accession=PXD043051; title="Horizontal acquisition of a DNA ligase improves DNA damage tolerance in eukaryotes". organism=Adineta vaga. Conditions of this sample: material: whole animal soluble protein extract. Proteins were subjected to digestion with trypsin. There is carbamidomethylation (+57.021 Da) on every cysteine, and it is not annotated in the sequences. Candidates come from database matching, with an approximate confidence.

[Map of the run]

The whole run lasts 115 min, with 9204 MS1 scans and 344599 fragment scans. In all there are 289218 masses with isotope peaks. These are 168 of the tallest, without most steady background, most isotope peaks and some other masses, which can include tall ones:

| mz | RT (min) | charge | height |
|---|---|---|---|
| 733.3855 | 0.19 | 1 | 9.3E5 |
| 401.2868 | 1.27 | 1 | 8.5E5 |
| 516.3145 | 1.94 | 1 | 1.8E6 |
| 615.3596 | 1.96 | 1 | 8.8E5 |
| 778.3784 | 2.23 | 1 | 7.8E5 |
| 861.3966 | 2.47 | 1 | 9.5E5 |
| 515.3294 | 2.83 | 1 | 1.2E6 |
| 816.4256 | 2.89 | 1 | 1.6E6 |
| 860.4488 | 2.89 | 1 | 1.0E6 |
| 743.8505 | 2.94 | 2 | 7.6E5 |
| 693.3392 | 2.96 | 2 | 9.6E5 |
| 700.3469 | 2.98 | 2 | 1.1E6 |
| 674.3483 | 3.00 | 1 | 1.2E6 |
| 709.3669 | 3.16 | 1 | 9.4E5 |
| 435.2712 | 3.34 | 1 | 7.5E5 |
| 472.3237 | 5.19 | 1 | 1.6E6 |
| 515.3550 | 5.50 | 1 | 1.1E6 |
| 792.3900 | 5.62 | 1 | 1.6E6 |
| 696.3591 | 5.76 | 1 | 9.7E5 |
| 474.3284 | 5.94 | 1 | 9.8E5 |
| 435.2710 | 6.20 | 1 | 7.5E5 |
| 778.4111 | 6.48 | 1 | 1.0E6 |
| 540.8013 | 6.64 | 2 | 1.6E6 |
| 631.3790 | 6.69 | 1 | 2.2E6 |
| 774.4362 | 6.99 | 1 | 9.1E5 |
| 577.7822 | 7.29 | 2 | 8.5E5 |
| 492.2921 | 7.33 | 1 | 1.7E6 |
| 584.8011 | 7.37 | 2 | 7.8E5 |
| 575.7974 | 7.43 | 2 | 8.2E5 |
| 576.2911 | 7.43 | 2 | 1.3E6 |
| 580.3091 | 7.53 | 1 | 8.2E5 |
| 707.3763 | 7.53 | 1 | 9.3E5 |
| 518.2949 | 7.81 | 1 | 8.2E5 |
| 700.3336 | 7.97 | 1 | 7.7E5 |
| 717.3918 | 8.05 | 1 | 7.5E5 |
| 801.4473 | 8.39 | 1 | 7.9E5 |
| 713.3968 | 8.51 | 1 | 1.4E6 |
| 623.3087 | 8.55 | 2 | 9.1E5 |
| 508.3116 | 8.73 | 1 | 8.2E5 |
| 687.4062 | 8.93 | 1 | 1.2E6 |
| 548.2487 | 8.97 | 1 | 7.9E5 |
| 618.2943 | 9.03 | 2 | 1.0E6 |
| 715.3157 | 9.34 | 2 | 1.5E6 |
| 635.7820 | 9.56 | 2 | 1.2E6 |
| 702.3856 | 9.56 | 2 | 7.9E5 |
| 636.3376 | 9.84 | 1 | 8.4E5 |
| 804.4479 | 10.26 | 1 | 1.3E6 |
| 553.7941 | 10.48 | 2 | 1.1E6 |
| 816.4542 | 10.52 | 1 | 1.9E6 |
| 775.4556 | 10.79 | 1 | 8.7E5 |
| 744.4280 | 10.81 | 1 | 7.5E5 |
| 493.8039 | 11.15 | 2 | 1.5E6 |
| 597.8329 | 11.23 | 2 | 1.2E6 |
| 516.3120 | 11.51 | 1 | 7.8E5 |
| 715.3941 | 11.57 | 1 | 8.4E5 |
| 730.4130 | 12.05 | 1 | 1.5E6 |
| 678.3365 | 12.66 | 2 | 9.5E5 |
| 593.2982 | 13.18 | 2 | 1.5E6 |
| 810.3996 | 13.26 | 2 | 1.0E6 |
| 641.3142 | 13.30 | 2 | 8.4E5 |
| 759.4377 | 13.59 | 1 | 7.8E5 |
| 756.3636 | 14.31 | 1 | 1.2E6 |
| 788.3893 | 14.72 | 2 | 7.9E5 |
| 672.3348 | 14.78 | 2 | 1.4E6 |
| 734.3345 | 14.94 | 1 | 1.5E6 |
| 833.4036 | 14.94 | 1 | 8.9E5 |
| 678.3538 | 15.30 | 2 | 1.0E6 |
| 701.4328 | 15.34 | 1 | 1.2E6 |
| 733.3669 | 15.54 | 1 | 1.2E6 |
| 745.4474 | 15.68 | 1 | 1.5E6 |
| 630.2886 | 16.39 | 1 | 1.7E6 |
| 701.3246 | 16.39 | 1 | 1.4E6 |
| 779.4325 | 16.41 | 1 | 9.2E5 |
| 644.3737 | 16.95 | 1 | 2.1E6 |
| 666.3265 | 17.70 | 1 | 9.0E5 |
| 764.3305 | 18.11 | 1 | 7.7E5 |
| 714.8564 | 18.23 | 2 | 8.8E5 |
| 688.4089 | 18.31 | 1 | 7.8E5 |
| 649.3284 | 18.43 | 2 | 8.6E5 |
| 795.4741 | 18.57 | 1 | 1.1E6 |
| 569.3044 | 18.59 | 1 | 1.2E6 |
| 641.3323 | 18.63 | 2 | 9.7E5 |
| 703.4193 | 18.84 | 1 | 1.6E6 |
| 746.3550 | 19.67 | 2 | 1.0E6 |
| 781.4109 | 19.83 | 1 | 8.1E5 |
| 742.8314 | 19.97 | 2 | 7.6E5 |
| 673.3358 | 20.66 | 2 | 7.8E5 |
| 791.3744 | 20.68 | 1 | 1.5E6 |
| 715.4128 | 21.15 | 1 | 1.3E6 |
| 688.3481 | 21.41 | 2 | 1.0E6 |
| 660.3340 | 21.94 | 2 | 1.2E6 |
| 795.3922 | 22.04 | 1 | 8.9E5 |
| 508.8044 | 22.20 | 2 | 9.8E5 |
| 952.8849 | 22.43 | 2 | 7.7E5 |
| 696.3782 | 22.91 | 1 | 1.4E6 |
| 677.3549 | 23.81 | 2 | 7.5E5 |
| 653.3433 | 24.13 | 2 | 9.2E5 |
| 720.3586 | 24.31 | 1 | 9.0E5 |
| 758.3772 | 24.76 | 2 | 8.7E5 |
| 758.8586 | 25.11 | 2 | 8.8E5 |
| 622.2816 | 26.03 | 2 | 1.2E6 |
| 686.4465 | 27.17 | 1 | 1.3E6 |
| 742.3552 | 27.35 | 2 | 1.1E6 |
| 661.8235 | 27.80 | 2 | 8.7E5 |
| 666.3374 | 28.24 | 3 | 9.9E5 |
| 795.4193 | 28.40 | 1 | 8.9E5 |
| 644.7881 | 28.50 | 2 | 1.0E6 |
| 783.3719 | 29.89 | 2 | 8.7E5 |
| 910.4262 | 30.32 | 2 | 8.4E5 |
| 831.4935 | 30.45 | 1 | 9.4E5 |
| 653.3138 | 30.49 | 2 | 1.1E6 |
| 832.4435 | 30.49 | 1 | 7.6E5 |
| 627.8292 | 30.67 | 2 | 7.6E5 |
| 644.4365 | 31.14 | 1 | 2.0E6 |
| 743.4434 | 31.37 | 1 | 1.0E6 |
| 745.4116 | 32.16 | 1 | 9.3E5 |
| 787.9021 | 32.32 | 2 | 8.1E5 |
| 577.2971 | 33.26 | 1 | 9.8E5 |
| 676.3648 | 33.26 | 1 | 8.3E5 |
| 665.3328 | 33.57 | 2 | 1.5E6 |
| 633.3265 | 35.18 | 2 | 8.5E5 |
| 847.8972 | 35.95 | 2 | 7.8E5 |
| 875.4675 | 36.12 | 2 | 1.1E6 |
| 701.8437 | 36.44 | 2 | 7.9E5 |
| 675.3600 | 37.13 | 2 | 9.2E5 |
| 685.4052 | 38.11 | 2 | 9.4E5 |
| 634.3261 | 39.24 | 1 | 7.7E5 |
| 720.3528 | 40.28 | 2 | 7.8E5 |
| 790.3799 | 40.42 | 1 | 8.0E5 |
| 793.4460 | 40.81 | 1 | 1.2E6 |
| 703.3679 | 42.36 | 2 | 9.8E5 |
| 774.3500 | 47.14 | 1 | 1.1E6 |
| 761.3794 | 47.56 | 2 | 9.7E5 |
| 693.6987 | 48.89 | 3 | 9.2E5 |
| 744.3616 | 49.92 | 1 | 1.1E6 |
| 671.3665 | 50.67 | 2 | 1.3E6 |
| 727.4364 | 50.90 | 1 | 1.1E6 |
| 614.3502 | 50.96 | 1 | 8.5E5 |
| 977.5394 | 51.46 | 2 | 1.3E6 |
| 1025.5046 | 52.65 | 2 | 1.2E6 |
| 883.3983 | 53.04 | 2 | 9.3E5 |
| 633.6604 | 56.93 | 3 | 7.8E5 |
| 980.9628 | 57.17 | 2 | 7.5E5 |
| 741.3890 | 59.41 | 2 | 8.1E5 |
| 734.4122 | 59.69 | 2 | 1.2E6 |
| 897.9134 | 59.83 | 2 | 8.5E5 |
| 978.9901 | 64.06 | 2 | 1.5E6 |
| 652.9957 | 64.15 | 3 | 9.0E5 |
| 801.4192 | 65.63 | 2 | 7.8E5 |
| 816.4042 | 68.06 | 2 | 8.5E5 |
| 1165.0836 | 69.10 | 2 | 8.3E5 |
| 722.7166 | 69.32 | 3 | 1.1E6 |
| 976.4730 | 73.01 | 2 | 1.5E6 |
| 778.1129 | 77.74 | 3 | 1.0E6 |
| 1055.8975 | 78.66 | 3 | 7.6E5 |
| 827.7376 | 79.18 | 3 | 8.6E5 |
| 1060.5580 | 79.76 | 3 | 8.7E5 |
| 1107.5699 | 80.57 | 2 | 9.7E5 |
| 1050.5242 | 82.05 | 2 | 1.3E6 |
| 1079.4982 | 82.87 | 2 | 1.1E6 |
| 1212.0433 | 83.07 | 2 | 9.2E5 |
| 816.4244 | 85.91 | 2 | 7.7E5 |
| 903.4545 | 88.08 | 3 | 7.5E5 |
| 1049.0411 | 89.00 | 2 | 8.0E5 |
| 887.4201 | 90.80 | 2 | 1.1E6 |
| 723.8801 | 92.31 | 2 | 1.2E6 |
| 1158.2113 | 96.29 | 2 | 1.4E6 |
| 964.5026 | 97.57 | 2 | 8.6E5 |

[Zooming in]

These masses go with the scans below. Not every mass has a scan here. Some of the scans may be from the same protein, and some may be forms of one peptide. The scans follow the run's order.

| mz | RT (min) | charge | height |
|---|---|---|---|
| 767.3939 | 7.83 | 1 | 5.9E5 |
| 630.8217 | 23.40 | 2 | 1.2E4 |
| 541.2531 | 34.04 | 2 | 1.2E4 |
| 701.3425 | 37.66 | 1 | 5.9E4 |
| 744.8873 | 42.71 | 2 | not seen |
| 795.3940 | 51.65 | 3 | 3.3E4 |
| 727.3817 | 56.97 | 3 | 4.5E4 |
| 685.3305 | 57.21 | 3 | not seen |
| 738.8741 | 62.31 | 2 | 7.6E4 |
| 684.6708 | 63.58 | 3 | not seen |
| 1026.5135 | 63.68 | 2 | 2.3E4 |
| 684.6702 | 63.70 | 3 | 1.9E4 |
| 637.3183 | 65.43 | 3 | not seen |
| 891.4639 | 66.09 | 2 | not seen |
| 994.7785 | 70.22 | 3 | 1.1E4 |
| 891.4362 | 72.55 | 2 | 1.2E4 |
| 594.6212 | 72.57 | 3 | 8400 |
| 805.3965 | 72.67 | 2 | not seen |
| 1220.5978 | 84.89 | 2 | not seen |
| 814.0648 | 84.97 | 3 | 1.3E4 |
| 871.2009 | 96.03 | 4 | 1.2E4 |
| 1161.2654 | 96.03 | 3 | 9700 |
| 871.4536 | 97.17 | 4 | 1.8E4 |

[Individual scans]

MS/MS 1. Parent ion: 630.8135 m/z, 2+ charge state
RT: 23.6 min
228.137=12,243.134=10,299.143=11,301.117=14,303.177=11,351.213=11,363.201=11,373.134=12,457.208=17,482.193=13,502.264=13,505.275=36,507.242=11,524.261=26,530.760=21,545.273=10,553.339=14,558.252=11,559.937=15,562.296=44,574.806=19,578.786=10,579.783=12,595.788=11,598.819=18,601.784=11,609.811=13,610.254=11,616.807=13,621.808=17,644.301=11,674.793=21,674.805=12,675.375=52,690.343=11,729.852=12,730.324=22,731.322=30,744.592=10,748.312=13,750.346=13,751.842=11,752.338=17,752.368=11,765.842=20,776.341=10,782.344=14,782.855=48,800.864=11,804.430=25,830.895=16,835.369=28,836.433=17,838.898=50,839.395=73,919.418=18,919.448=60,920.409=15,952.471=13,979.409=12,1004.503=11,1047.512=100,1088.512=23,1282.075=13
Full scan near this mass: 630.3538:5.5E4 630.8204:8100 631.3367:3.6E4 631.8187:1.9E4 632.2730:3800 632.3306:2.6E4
Candidate peptides: {"NVQDELGTTQR": 0.99}
Assigned peaks: [(303.177, "y2"), (373.134, "internal-QDE"), (457.208, "b4"), (505.275, "y4"), (524.261, "y9^2"), (545.273, "y5-17"), (562.296, "y5"), (621.808, "precursor-18^2"), (675.375, "y6"), (804.430, "y7"), (839.395, "b8-18"), (919.448, "y8"), (1047.512, "y9")]

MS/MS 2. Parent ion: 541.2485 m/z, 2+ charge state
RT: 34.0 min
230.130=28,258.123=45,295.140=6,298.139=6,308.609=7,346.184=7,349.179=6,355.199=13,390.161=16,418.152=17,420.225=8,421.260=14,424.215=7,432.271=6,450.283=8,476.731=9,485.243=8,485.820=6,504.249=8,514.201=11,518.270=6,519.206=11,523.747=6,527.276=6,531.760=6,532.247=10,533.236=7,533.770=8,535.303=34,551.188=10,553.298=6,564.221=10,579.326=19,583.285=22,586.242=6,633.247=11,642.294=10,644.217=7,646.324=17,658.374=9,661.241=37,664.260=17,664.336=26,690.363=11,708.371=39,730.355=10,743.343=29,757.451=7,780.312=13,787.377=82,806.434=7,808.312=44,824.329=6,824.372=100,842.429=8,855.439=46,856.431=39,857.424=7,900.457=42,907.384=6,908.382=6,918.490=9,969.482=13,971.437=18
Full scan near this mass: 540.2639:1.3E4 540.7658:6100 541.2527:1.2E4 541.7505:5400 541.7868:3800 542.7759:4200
Candidate peptides: not identified

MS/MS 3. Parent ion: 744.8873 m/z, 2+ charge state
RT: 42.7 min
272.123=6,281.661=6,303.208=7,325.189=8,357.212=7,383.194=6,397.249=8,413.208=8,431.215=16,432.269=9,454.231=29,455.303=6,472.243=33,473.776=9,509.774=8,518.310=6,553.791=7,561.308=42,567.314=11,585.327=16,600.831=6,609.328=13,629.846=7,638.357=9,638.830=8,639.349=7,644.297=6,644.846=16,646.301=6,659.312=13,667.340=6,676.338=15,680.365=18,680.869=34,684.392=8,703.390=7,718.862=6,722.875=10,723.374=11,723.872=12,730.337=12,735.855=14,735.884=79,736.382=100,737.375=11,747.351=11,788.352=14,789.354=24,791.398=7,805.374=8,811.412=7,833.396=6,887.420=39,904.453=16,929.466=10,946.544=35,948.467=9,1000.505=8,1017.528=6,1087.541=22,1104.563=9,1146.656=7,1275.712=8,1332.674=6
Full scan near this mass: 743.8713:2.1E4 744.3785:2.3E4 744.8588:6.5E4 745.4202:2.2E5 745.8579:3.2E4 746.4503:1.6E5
Candidate peptides: {"EAALSLVEDETRR": 0.99}
Assigned peaks: [(272.123, "b3"), (432.269, "y3"), (454.231, "b5-18"), (472.243, "b5"), (561.308, "y4"), (567.314, "b6-18"), (585.327, "b6"), (609.328, "y10^2"), (644.846, "y11^2"), (659.312, "y5-17"), (676.338, "y5"), (680.365, "y12^2"), (684.392, "b7"), (735.884, "precursor-18^2"), (736.382, "precursor-17^2"), (788.352, "y6-17"), (805.374, "y6"), (887.420, "y7-17"), (904.453, "y7"), (1000.505, "y8-17"), (1017.528, "y8"), (1087.541, "y9-17"), (1104.563, "y9")]

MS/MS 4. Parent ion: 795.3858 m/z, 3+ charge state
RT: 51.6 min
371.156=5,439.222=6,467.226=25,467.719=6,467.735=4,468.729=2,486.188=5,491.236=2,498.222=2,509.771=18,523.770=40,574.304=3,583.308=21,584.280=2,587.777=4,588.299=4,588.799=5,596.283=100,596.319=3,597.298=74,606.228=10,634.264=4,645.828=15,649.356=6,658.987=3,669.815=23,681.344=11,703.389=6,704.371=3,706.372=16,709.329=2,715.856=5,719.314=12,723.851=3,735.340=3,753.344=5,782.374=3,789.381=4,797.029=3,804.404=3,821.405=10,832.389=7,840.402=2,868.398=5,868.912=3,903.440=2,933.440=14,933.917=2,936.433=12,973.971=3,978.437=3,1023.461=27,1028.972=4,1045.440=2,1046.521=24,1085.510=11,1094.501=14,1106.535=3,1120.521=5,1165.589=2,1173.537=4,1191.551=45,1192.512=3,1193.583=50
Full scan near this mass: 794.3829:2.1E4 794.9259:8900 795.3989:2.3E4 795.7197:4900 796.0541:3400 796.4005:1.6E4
Candidate peptides: unknown

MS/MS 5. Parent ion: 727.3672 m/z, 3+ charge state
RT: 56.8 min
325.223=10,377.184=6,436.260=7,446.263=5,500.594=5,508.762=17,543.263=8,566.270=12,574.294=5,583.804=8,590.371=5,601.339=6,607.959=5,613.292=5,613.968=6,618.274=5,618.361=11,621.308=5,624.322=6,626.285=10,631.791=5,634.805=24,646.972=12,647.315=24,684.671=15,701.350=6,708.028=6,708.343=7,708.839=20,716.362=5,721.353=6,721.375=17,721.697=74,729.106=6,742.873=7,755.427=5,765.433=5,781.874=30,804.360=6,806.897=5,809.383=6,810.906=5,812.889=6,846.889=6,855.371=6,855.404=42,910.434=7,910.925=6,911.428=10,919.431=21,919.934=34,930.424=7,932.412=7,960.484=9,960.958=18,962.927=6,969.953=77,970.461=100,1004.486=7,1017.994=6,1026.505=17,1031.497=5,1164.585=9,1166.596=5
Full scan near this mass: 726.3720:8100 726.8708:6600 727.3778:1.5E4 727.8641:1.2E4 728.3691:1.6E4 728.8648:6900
Candidate peptides: unknown

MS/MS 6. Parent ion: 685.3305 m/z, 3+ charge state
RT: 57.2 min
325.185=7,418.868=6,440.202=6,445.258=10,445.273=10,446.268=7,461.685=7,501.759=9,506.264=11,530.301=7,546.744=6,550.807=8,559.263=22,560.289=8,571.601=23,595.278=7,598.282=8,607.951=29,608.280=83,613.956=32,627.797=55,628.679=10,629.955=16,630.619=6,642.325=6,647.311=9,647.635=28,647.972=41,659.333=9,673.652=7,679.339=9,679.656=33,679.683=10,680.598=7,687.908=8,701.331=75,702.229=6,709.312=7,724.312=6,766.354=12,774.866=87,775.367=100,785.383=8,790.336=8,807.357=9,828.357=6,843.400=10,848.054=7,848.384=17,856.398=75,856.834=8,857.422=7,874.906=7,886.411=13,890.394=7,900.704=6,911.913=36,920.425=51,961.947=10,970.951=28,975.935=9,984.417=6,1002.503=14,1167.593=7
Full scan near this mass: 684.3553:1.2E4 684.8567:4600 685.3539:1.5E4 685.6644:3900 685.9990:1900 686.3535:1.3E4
Candidate peptides: unidentified

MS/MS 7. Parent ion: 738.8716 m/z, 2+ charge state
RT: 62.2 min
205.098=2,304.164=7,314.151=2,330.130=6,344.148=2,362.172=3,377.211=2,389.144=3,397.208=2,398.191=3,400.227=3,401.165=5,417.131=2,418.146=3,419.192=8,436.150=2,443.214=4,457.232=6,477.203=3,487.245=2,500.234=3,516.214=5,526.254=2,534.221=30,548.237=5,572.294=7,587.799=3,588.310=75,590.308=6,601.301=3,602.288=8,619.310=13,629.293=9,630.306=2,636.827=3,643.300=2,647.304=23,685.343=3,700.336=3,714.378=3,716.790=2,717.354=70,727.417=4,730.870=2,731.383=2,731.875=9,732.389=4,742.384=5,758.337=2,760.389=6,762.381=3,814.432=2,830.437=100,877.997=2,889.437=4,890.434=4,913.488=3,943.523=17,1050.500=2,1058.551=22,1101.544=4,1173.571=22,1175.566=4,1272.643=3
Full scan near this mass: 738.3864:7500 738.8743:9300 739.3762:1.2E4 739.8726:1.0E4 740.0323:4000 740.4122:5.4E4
Candidate peptides: {"GFVDDIIEPNTTR": 0.99}
Assigned peaks: [(205.098, "b2"), (304.164, "b3"), (330.130, "internal-VDD"), (344.148, "internal-DDI"), (362.172, "internal-FVD"), (377.211, "y3"), (419.192, "b4"), (443.214, "internal-VDDI"), (457.232, "internal-DDII"), (516.214, "b5-18"), (534.221, "b5"), (588.310, "y5"), (619.310, "a6"), (629.293, "b6-18"), (636.827, "y11^2"), (647.304, "b6"), (717.354, "y6"), (732.389, "a7"), (742.384, "b7-18"), (760.389, "b7"), (830.437, "y7"), (889.437, "b8"), (890.434, "b8 M+1"), (943.523, "y8"), (1058.551, "y9"), (1173.571, "y10"), (1272.643, "y11")]

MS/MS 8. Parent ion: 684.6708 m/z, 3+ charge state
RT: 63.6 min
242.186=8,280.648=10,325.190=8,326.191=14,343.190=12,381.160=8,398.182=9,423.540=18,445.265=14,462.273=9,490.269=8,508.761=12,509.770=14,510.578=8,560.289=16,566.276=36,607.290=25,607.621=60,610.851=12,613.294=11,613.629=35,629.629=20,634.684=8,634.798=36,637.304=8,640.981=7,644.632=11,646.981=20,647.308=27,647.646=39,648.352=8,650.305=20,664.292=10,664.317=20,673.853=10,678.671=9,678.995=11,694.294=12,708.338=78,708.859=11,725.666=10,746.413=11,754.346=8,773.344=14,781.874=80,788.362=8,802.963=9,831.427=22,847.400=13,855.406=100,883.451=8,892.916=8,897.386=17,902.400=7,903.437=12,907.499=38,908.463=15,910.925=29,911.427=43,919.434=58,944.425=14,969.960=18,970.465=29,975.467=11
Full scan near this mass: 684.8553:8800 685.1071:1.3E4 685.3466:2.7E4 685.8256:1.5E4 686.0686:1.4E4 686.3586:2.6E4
Candidate peptides: no peptide assigned

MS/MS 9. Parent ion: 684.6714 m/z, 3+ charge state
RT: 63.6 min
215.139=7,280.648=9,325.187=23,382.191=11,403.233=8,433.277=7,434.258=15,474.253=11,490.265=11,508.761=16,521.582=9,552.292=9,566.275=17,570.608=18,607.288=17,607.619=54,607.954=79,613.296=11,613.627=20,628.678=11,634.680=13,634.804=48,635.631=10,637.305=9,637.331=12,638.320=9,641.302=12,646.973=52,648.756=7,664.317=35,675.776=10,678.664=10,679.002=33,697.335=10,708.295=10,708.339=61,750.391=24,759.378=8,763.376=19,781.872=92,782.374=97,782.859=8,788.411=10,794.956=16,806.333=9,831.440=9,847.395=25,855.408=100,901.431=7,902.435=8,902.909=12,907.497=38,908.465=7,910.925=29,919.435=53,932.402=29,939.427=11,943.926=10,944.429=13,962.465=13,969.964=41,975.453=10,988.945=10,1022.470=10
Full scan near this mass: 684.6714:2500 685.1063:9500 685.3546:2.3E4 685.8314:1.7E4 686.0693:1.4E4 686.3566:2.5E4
Candidate peptides: not identified

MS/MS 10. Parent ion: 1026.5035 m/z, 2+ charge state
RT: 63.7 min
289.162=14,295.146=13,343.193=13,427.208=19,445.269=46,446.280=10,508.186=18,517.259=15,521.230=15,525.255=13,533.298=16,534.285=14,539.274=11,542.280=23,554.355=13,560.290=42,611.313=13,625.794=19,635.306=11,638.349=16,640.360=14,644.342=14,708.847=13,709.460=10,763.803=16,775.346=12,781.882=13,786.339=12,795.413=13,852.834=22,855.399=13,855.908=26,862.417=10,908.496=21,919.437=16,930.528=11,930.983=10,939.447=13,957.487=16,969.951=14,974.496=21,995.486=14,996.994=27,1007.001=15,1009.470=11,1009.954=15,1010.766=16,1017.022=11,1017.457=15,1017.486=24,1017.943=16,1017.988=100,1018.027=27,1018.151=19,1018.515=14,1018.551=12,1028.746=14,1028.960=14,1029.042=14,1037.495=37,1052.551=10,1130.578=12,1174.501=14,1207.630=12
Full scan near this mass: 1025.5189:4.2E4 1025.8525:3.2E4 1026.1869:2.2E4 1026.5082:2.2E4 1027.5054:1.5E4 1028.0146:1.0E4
Candidate peptides: unidentified

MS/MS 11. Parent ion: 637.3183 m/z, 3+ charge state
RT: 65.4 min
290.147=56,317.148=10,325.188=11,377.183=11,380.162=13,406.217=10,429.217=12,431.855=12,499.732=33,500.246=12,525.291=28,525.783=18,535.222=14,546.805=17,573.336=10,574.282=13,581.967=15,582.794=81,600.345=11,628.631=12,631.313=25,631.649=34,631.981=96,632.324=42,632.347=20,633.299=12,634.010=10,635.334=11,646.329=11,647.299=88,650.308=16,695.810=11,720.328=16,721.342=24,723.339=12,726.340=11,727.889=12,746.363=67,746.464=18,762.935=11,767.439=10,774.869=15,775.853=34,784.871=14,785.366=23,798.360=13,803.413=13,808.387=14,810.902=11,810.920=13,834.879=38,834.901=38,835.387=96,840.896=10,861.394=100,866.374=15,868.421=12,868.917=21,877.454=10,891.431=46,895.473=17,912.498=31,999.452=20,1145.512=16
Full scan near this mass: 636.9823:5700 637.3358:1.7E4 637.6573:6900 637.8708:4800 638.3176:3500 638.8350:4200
Candidate peptides: no peptide assigned

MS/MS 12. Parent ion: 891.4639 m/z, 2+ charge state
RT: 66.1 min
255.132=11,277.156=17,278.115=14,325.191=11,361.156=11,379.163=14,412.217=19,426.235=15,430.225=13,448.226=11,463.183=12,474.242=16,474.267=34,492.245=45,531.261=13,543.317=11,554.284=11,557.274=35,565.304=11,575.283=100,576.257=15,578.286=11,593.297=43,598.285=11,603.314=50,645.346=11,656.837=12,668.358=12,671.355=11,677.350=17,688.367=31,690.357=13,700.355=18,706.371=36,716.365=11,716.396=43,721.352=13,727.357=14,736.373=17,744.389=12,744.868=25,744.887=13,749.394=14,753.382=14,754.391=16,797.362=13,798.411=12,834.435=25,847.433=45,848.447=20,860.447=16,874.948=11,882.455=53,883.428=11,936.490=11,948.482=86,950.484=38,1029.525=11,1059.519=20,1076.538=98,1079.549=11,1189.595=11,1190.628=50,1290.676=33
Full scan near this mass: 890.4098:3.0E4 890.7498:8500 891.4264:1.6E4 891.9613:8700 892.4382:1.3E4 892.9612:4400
Candidate peptides: {"IYNTTLQTMLEQAQK": 0.99}
Assigned peaks: [(277.156, "b2"), (278.115, "internal-YN"), (361.156, "internal-QTM"), (379.163, "internal-YNT"), (474.242, "b4-18"), (474.267, "y4"), (492.245, "b4"), (575.283, "b5-18"), (576.257, "b5-17"), (593.297, "b5"), (603.314, "y5"), (688.367, "b6-18"), (706.371, "b6"), (716.396, "y6"), (744.389, "y13-18^2"), (744.868, "y13-17^2"), (744.887, "y13-18^2 M+1"), (753.382, "y13^2"), (834.435, "b7"), (847.433, "y7"), (882.455, "precursor-18^2"), (948.482, "y8"), (1059.519, "y9-17"), (1076.538, "y9"), (1290.676, "y11")]

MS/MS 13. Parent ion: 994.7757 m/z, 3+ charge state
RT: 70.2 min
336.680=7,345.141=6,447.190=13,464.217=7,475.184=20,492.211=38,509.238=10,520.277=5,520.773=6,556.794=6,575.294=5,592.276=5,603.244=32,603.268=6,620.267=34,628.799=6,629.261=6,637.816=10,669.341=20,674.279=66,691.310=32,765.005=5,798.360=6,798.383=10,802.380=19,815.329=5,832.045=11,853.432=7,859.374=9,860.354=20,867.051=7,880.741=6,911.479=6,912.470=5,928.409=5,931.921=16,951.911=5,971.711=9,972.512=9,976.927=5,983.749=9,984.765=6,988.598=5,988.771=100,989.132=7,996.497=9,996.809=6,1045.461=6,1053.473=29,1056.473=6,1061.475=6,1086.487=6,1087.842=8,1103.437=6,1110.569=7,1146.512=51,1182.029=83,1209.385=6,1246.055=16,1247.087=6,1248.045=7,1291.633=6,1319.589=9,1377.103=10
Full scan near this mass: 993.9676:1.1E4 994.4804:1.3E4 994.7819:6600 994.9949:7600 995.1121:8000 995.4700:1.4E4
Candidate peptides: {"QTDFQAWNECVENSYAQLEHQQTR": 0.99}
Assigned peaks: [(345.141, "b3"), (464.217, "a4"), (475.184, "b4-17"), (492.211, "b4"), (520.277, "y8^2"), (592.276, "a5"), (603.244, "b5-17"), (620.267, "b5"), (628.799, "y10-17^2"), (669.341, "y5"), (674.279, "b6-17"), (691.310, "b6"), (798.383, "y6"), (802.380, "y13^2"), (859.374, "b7-18"), (860.354, "b7-17"), (911.479, "y7"), (931.921, "y15^2"), (988.771, "precursor-18^3"), (1053.473, "y17^2"), (1103.437, "b9-17"), (1110.569, "y9"), (1146.512, "y18^2"), (1182.029, "y19^2"), (1246.055, "y20^2"), (1319.589, "y21^2"), (1377.103, "y22^2")]

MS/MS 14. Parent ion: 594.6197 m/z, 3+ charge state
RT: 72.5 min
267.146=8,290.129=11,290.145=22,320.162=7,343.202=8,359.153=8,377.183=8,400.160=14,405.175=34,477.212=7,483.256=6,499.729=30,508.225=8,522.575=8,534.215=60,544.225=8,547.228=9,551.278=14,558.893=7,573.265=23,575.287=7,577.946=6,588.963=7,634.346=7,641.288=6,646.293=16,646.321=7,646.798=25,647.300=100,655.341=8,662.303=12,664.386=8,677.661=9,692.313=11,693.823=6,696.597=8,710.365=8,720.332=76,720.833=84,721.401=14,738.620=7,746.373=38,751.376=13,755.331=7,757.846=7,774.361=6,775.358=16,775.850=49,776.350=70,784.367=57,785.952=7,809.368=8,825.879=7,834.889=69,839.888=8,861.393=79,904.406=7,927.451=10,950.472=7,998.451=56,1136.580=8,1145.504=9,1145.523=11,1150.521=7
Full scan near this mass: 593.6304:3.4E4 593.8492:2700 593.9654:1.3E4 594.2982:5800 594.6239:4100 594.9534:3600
Candidate peptides: unassigned

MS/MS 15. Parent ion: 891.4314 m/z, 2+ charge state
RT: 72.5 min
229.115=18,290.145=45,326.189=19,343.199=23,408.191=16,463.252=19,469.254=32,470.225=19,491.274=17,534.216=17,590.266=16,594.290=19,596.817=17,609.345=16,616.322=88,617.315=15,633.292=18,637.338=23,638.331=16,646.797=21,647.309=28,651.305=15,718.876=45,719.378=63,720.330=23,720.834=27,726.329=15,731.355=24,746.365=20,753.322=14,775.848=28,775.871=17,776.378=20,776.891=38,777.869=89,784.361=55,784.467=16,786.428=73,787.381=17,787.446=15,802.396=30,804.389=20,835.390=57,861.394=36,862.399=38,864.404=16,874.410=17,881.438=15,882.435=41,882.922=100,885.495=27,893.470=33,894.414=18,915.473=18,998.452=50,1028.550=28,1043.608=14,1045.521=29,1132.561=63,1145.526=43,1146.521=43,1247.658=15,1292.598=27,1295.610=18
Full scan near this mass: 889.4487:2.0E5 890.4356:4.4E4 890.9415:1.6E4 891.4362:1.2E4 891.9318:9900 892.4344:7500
Candidate peptides: unknown

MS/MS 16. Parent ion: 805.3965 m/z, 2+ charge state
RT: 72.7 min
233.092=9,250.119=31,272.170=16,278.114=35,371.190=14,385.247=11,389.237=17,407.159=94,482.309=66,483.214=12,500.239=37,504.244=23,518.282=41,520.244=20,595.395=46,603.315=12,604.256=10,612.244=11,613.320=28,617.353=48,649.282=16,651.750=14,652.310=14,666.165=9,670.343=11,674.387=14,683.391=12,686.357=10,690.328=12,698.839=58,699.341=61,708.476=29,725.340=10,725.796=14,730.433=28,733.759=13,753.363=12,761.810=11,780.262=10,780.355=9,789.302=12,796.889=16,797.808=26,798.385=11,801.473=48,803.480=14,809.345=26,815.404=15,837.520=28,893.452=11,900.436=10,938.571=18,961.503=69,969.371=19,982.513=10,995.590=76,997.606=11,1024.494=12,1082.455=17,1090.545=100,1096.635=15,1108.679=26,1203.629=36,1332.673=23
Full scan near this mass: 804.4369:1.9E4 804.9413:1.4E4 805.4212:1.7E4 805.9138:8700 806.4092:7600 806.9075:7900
Candidate peptides: {"NYEIECAIVELEK": 0.99}
Assigned peaks: [(250.119, "a2"), (278.114, "b2"), (389.237, "y3"), (407.159, "b3"), (518.282, "y4"), (520.244, "b4"), (617.353, "y5"), (649.282, "b5"), (730.433, "y6"), (796.889, "precursor-17^2"), (801.473, "y7"), (961.503, "y8"), (1090.545, "y9"), (1203.629, "y10"), (1332.673, "y11")]
Further peaks fit a co-eluting peptide: IEQELGTEILPIPR/2 at m/z 804.46, with y2 272.170, y4 482.309, b4 500.239, y5 595.395, b5 613.320, b6 670.343, y6 708.476, y7 837.520, b8 900.436, y8 938.571, y9 995.590, y10 1108.679

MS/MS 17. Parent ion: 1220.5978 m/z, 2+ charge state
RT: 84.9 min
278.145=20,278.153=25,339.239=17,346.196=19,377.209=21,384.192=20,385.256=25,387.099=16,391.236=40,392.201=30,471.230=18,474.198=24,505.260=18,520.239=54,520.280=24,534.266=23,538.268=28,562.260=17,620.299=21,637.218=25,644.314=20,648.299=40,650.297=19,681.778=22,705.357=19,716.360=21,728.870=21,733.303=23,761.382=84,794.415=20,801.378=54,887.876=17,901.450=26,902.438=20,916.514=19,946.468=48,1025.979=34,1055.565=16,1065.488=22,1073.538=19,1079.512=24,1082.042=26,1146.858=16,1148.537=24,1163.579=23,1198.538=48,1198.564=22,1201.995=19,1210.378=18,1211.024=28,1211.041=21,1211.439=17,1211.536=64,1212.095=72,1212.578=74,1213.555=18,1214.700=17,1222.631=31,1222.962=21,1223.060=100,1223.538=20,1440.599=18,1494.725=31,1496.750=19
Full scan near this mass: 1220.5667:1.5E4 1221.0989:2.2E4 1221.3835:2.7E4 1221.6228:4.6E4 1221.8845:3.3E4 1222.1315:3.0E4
Candidate peptides: {"NYLEQLGQPLYHSFETEIMK": 0.90}
Assigned peaks: [(278.153, "y2"), (391.236, "y3"), (520.239, "b4"), (520.280, "y4"), (620.299, "a5"), (648.299, "b5"), (728.870, "b12^2"), (761.382, "b6"), (801.378, "b7-17"), (946.468, "b8"), (1073.538, "y18-17^2"), (1082.042, "b18^2"), (1163.579, "y19^2"), (1212.095, "precursor-17^2"), (1494.725, "y12")]

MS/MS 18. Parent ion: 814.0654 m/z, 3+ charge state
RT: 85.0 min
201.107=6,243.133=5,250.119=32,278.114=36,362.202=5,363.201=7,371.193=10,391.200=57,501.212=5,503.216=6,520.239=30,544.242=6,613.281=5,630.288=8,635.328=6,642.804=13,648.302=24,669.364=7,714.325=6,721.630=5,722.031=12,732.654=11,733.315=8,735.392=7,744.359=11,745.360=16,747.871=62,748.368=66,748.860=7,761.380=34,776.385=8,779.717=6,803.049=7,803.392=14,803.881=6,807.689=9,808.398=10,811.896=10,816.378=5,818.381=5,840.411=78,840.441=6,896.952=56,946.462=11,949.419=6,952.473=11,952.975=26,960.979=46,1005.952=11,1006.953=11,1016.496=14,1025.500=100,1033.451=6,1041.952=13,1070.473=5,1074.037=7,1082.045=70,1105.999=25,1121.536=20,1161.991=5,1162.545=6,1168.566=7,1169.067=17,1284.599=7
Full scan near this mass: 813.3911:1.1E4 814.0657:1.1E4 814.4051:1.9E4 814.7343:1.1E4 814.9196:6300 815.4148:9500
Same neutral mass as scan 17, in a different charge state and at about the same time. The peaks in common include scan 17's b4, b5, b6 and b8.
Candidate peptides: {"NYLEQLGQPLYHSFETEIMK": 0.99}
Assigned peaks: [(243.133, "internal-LE"), (250.119, "a2"), (278.114, "b2"), (363.201, "a3"), (371.193, "internal-LEQ"), (391.200, "b3"), (501.212, "internal-HSFE"), (503.216, "b4-17"), (520.239, "b4"), (630.288, "b5-18"), (642.804, "y10^2"), (648.302, "b5"), (744.359, "b6-17"), (747.871, "y12^2"), (748.368, "y12^2 M+1"), (761.380, "b6"), (803.392, "y13-17^2"), (808.398, "precursor-17^3"), (811.896, "y13^2"), (840.411, "y14^2"), (896.952, "y15^2"), (946.462, "b8"), (952.473, "y16-17^2"), (1025.500, "b17^2"), (1121.536, "y9"), (1284.599, "y10")]

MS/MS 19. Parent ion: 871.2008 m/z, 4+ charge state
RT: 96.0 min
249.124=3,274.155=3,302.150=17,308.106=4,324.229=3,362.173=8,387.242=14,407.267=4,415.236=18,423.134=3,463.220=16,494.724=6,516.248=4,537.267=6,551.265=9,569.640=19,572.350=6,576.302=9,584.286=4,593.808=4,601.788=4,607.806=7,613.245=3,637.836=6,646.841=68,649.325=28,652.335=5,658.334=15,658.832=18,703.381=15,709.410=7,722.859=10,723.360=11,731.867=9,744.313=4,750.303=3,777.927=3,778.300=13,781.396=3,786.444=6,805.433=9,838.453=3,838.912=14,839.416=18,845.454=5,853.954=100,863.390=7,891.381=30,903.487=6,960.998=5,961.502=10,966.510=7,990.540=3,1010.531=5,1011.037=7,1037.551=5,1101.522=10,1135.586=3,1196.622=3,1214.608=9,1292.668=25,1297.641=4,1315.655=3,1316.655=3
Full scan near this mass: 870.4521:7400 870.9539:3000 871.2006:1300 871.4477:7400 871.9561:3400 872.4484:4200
Candidate peptides: {"FCDAFHIPIITFVDVPGFLPGTAQEHNGIIR": 0.99}
Assigned peaks: [(249.124, "internal-TF"), (302.150, "internal-PGF"), (308.106, "b2"), (324.229, "internal-IPI"), (362.173, "internal-FVD"), (415.236, "internal-PGFL"), (423.134, "b3"), (463.220, "internal-TFVD"), (494.724, "b8^2"), (551.265, "b9^2"), (569.640, "y16^3"), (572.350, "y5"), (607.806, "b10^2"), (637.836, "y12-18^2"), (646.841, "y12^2"), (649.325, "b11-18^2"), (658.334, "b11^2"), (658.832, "b11^2 M+1"), (703.381, "y13^2"), (709.410, "y6"), (722.859, "b12-18^2"), (723.360, "b12-18^2 M+1"), (731.867, "b12^2"), (750.303, "a6"), (778.300, "b6"), (781.396, "b13^2"), (805.433, "y15^2"), (838.453, "y7"), (838.912, "b14^2"), (839.416, "b14^2 M+1"), (853.954, "y16^2"), (863.390, "a7"), (891.381, "b7"), (903.487, "y17^2"), (960.998, "y18^2"), (961.502, "y18^2 M+1"), (966.510, "y8"), (1010.531, "y19^2"), (1011.037, "y19^2 M+1"), (1037.551, "y9"), (1101.522, "b9"), (1214.608, "b10"), (1292.668, "y12"), (1297.641, "b11-18"), (1315.655, "b11"), (1316.655, "b11 M+1")]

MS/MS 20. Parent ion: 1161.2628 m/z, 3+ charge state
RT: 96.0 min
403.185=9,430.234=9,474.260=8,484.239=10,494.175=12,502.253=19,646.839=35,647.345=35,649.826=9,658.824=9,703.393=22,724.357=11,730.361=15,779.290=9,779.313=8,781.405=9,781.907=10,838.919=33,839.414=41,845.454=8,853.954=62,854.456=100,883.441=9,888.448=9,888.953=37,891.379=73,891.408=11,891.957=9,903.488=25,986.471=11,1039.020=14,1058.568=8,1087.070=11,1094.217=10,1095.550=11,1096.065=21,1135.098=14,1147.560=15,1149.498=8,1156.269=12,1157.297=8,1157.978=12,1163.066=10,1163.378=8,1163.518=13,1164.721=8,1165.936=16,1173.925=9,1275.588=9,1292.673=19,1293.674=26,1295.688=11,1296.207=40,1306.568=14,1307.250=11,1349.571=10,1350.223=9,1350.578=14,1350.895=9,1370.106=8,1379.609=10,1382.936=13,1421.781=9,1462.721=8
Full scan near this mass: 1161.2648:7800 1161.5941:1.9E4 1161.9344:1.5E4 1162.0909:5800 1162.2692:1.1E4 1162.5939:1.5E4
Same neutral mass as scan 19, in a different charge state and at about the same time. The peaks in common include that scan's b7, b13^2, b14^2, y12, y12^2, y16^2 and y17^2.
Candidate peptides: {"FCDAFHIPIITFVDVPGFLPGTAQEHNGIIR": 0.90}
Assigned peaks: [(494.175, "b4"), (646.839, "y12^2"), (647.345, "y12^2 M+1"), (781.405, "b13^2"), (781.907, "b13^2 M+1"), (838.919, "b14^2"), (839.414, "b14^2 M+1"), (845.454, "y16-17^2"), (853.954, "y16^2"), (854.456, "y16^2 M+1"), (888.448, "b15^2"), (891.379, "b7"), (903.488, "y17^2"), (1039.020, "b18^2"), (1095.550, "b19^2"), (1135.098, "b20-18^2"), (1292.673, "y12"), (1293.674, "y12 M+1"), (1296.207, "y24^2"), (1462.721, "b12")]

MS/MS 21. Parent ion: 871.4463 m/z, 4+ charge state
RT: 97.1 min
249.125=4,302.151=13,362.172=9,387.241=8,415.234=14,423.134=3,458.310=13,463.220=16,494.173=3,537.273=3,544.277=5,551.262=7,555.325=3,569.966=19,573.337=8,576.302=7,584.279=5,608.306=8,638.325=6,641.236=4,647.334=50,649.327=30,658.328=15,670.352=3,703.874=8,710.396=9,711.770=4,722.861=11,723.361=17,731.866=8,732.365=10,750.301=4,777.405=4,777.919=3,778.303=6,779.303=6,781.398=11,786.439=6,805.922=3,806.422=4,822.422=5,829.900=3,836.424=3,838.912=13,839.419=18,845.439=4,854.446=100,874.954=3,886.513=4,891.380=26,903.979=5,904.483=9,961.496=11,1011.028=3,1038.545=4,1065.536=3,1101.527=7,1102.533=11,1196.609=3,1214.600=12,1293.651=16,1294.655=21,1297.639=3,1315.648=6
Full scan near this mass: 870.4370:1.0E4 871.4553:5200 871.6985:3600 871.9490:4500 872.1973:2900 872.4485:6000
Against scan 19, the neutral mass is about 0.98 Da heavier. Shared peaks include scan 19's b9, b9^2, b10, b11, b11^2, b12^2, b13^2 and b14^2. Shifted by that mass, divided by the ion's charge: scan 19's y5 to 573.337, y6 to 710.396, y9 to 1038.545, y12 to 1293.651, y12^2 to 647.334.
Candidate peptides: {"FCDAFHIPIITFVDVPGFLPGTAQEHN[+0.9840]GIIR": 0.99}
Assigned peaks: [(249.125, "internal-TF"), (302.151, "internal-PGF"), (362.172, "internal-FVD"), (415.234, "internal-PGFL"), (423.134, "b3"), (458.310, "y4"), (463.220, "internal-TFVD"), (494.173, "b4"), (551.262, "b9^2"), (569.966, "y16^3"), (573.337, "y5"), (638.325, "y12-18^2"), (641.236, "b5"), (647.334, "y12^2"), (649.327, "b11-18^2"), (658.328, "b11^2"), (703.874, "y13^2"), (710.396, "y6"), (722.861, "b12-18^2"), (723.361, "b12-18^2 M+1"), (731.866, "b12^2"), (732.365, "b12^2 M+1"), (750.301, "a6"), (777.405, "y14^2"), (778.303, "b6"), (781.398, "b13^2"), (805.922, "y15^2"), (806.422, "y15^2 M+1"), (822.422, "y7-17"), (829.900, "b14-18^2"), (838.912, "b14^2"), (839.419, "b14^2 M+1"), (845.439, "y16-18^2"), (854.446, "y16^2"), (891.380, "b7"), (903.979, "y17^2"), (904.483, "y17^2 M+1"), (961.496, "y18^2"), (1011.028, "y19^2"), (1038.545, "y9"), (1101.527, "b9"), (1196.609, "y11"), (1214.600, "b10"), (1293.651, "y12"), (1294.655, "y12 M+1"), (1297.639, "b11-18"), (1315.648, "b11")]

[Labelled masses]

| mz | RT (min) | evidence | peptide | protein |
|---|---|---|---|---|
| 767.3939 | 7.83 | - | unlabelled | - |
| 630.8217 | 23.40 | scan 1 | NVQDELGTTQR | Coiled-coil domain-containing protein 39 (A0A819BQK0) |
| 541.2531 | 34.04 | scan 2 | unlabelled | - |
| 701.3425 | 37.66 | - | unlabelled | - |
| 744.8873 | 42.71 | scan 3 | EAALSLVEDETRR | Pre-mRNA-splicing factor SPF27 (A0A814ZDV1) |
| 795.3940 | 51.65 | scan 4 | unlabelled | - |
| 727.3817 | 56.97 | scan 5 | unlabelled | - |
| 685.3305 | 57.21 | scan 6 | unlabelled | - |
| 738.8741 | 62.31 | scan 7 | GFVDDIIEPNTTR | Propionyl-CoA carboxylase beta chain, mitochondrial (A0A814YA41) |
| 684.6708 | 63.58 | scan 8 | unlabelled | - |
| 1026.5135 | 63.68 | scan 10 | unlabelled | - |
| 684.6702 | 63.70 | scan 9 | unlabelled | - |
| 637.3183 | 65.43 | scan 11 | unlabelled | - |
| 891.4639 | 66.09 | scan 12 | IYNTTLQTMLEQAQK | Pre-mRNA-splicing factor SPF27 (A0A814ZDV1) |
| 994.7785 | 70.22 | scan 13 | QTDFQAWNECVENSYAQLEHQQTR | a variant or close relative of Pre-mRNA-splicing factor SPF27 (A0A814ZDV1) |
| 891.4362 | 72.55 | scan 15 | unlabelled | - |
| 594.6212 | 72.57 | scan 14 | unlabelled | - |
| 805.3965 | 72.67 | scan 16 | NYEIECAIVELEK | Pre-mRNA-splicing factor SPF27 (A0A814ZDV1) |
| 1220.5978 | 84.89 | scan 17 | NYLEQLGQPLYHSFETEIMK | Pre-mRNA-splicing factor SPF27 (A0A814ZDV1) |
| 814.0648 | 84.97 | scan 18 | NYLEQLGQPLYHSFETEIMK | Pre-mRNA-splicing factor SPF27 (A0A814ZDV1) |
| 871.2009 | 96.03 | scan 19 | FCDAFHIPIITFVDVPGFLPGTAQEHNGIIR | Propionyl-CoA carboxylase beta chain, mitochondrial (A0A814YA41) |
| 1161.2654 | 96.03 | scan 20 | FCDAFHIPIITFVDVPGFLPGTAQEHNGIIR | Propionyl-CoA carboxylase beta chain, mitochondrial (A0A814YA41) |
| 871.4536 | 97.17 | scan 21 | FCDAFHIPIITFVDVPGFLPGTAQEHN[+0.9840]GIIR | Propionyl-CoA carboxylase beta chain, mitochondrial (A0A814YA41) |

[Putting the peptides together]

- Scans 3, 12, 13, 16, 17 and 18: 5 peptides of Pre-mRNA-splicing factor SPF27 (IZO911_LOCUS30835, A0A814ZDV1, Adineta steineri) or of its close relatives.
- Scans 7, 19, 20 and 21: 2 peptides of Propionyl-CoA carboxylase beta chain, mitochondrial (EDS130_LOCUS16950, A0A814YA41, Adineta ricciae). These scans cover residues 382-412 and 504-516 of its 543 residues.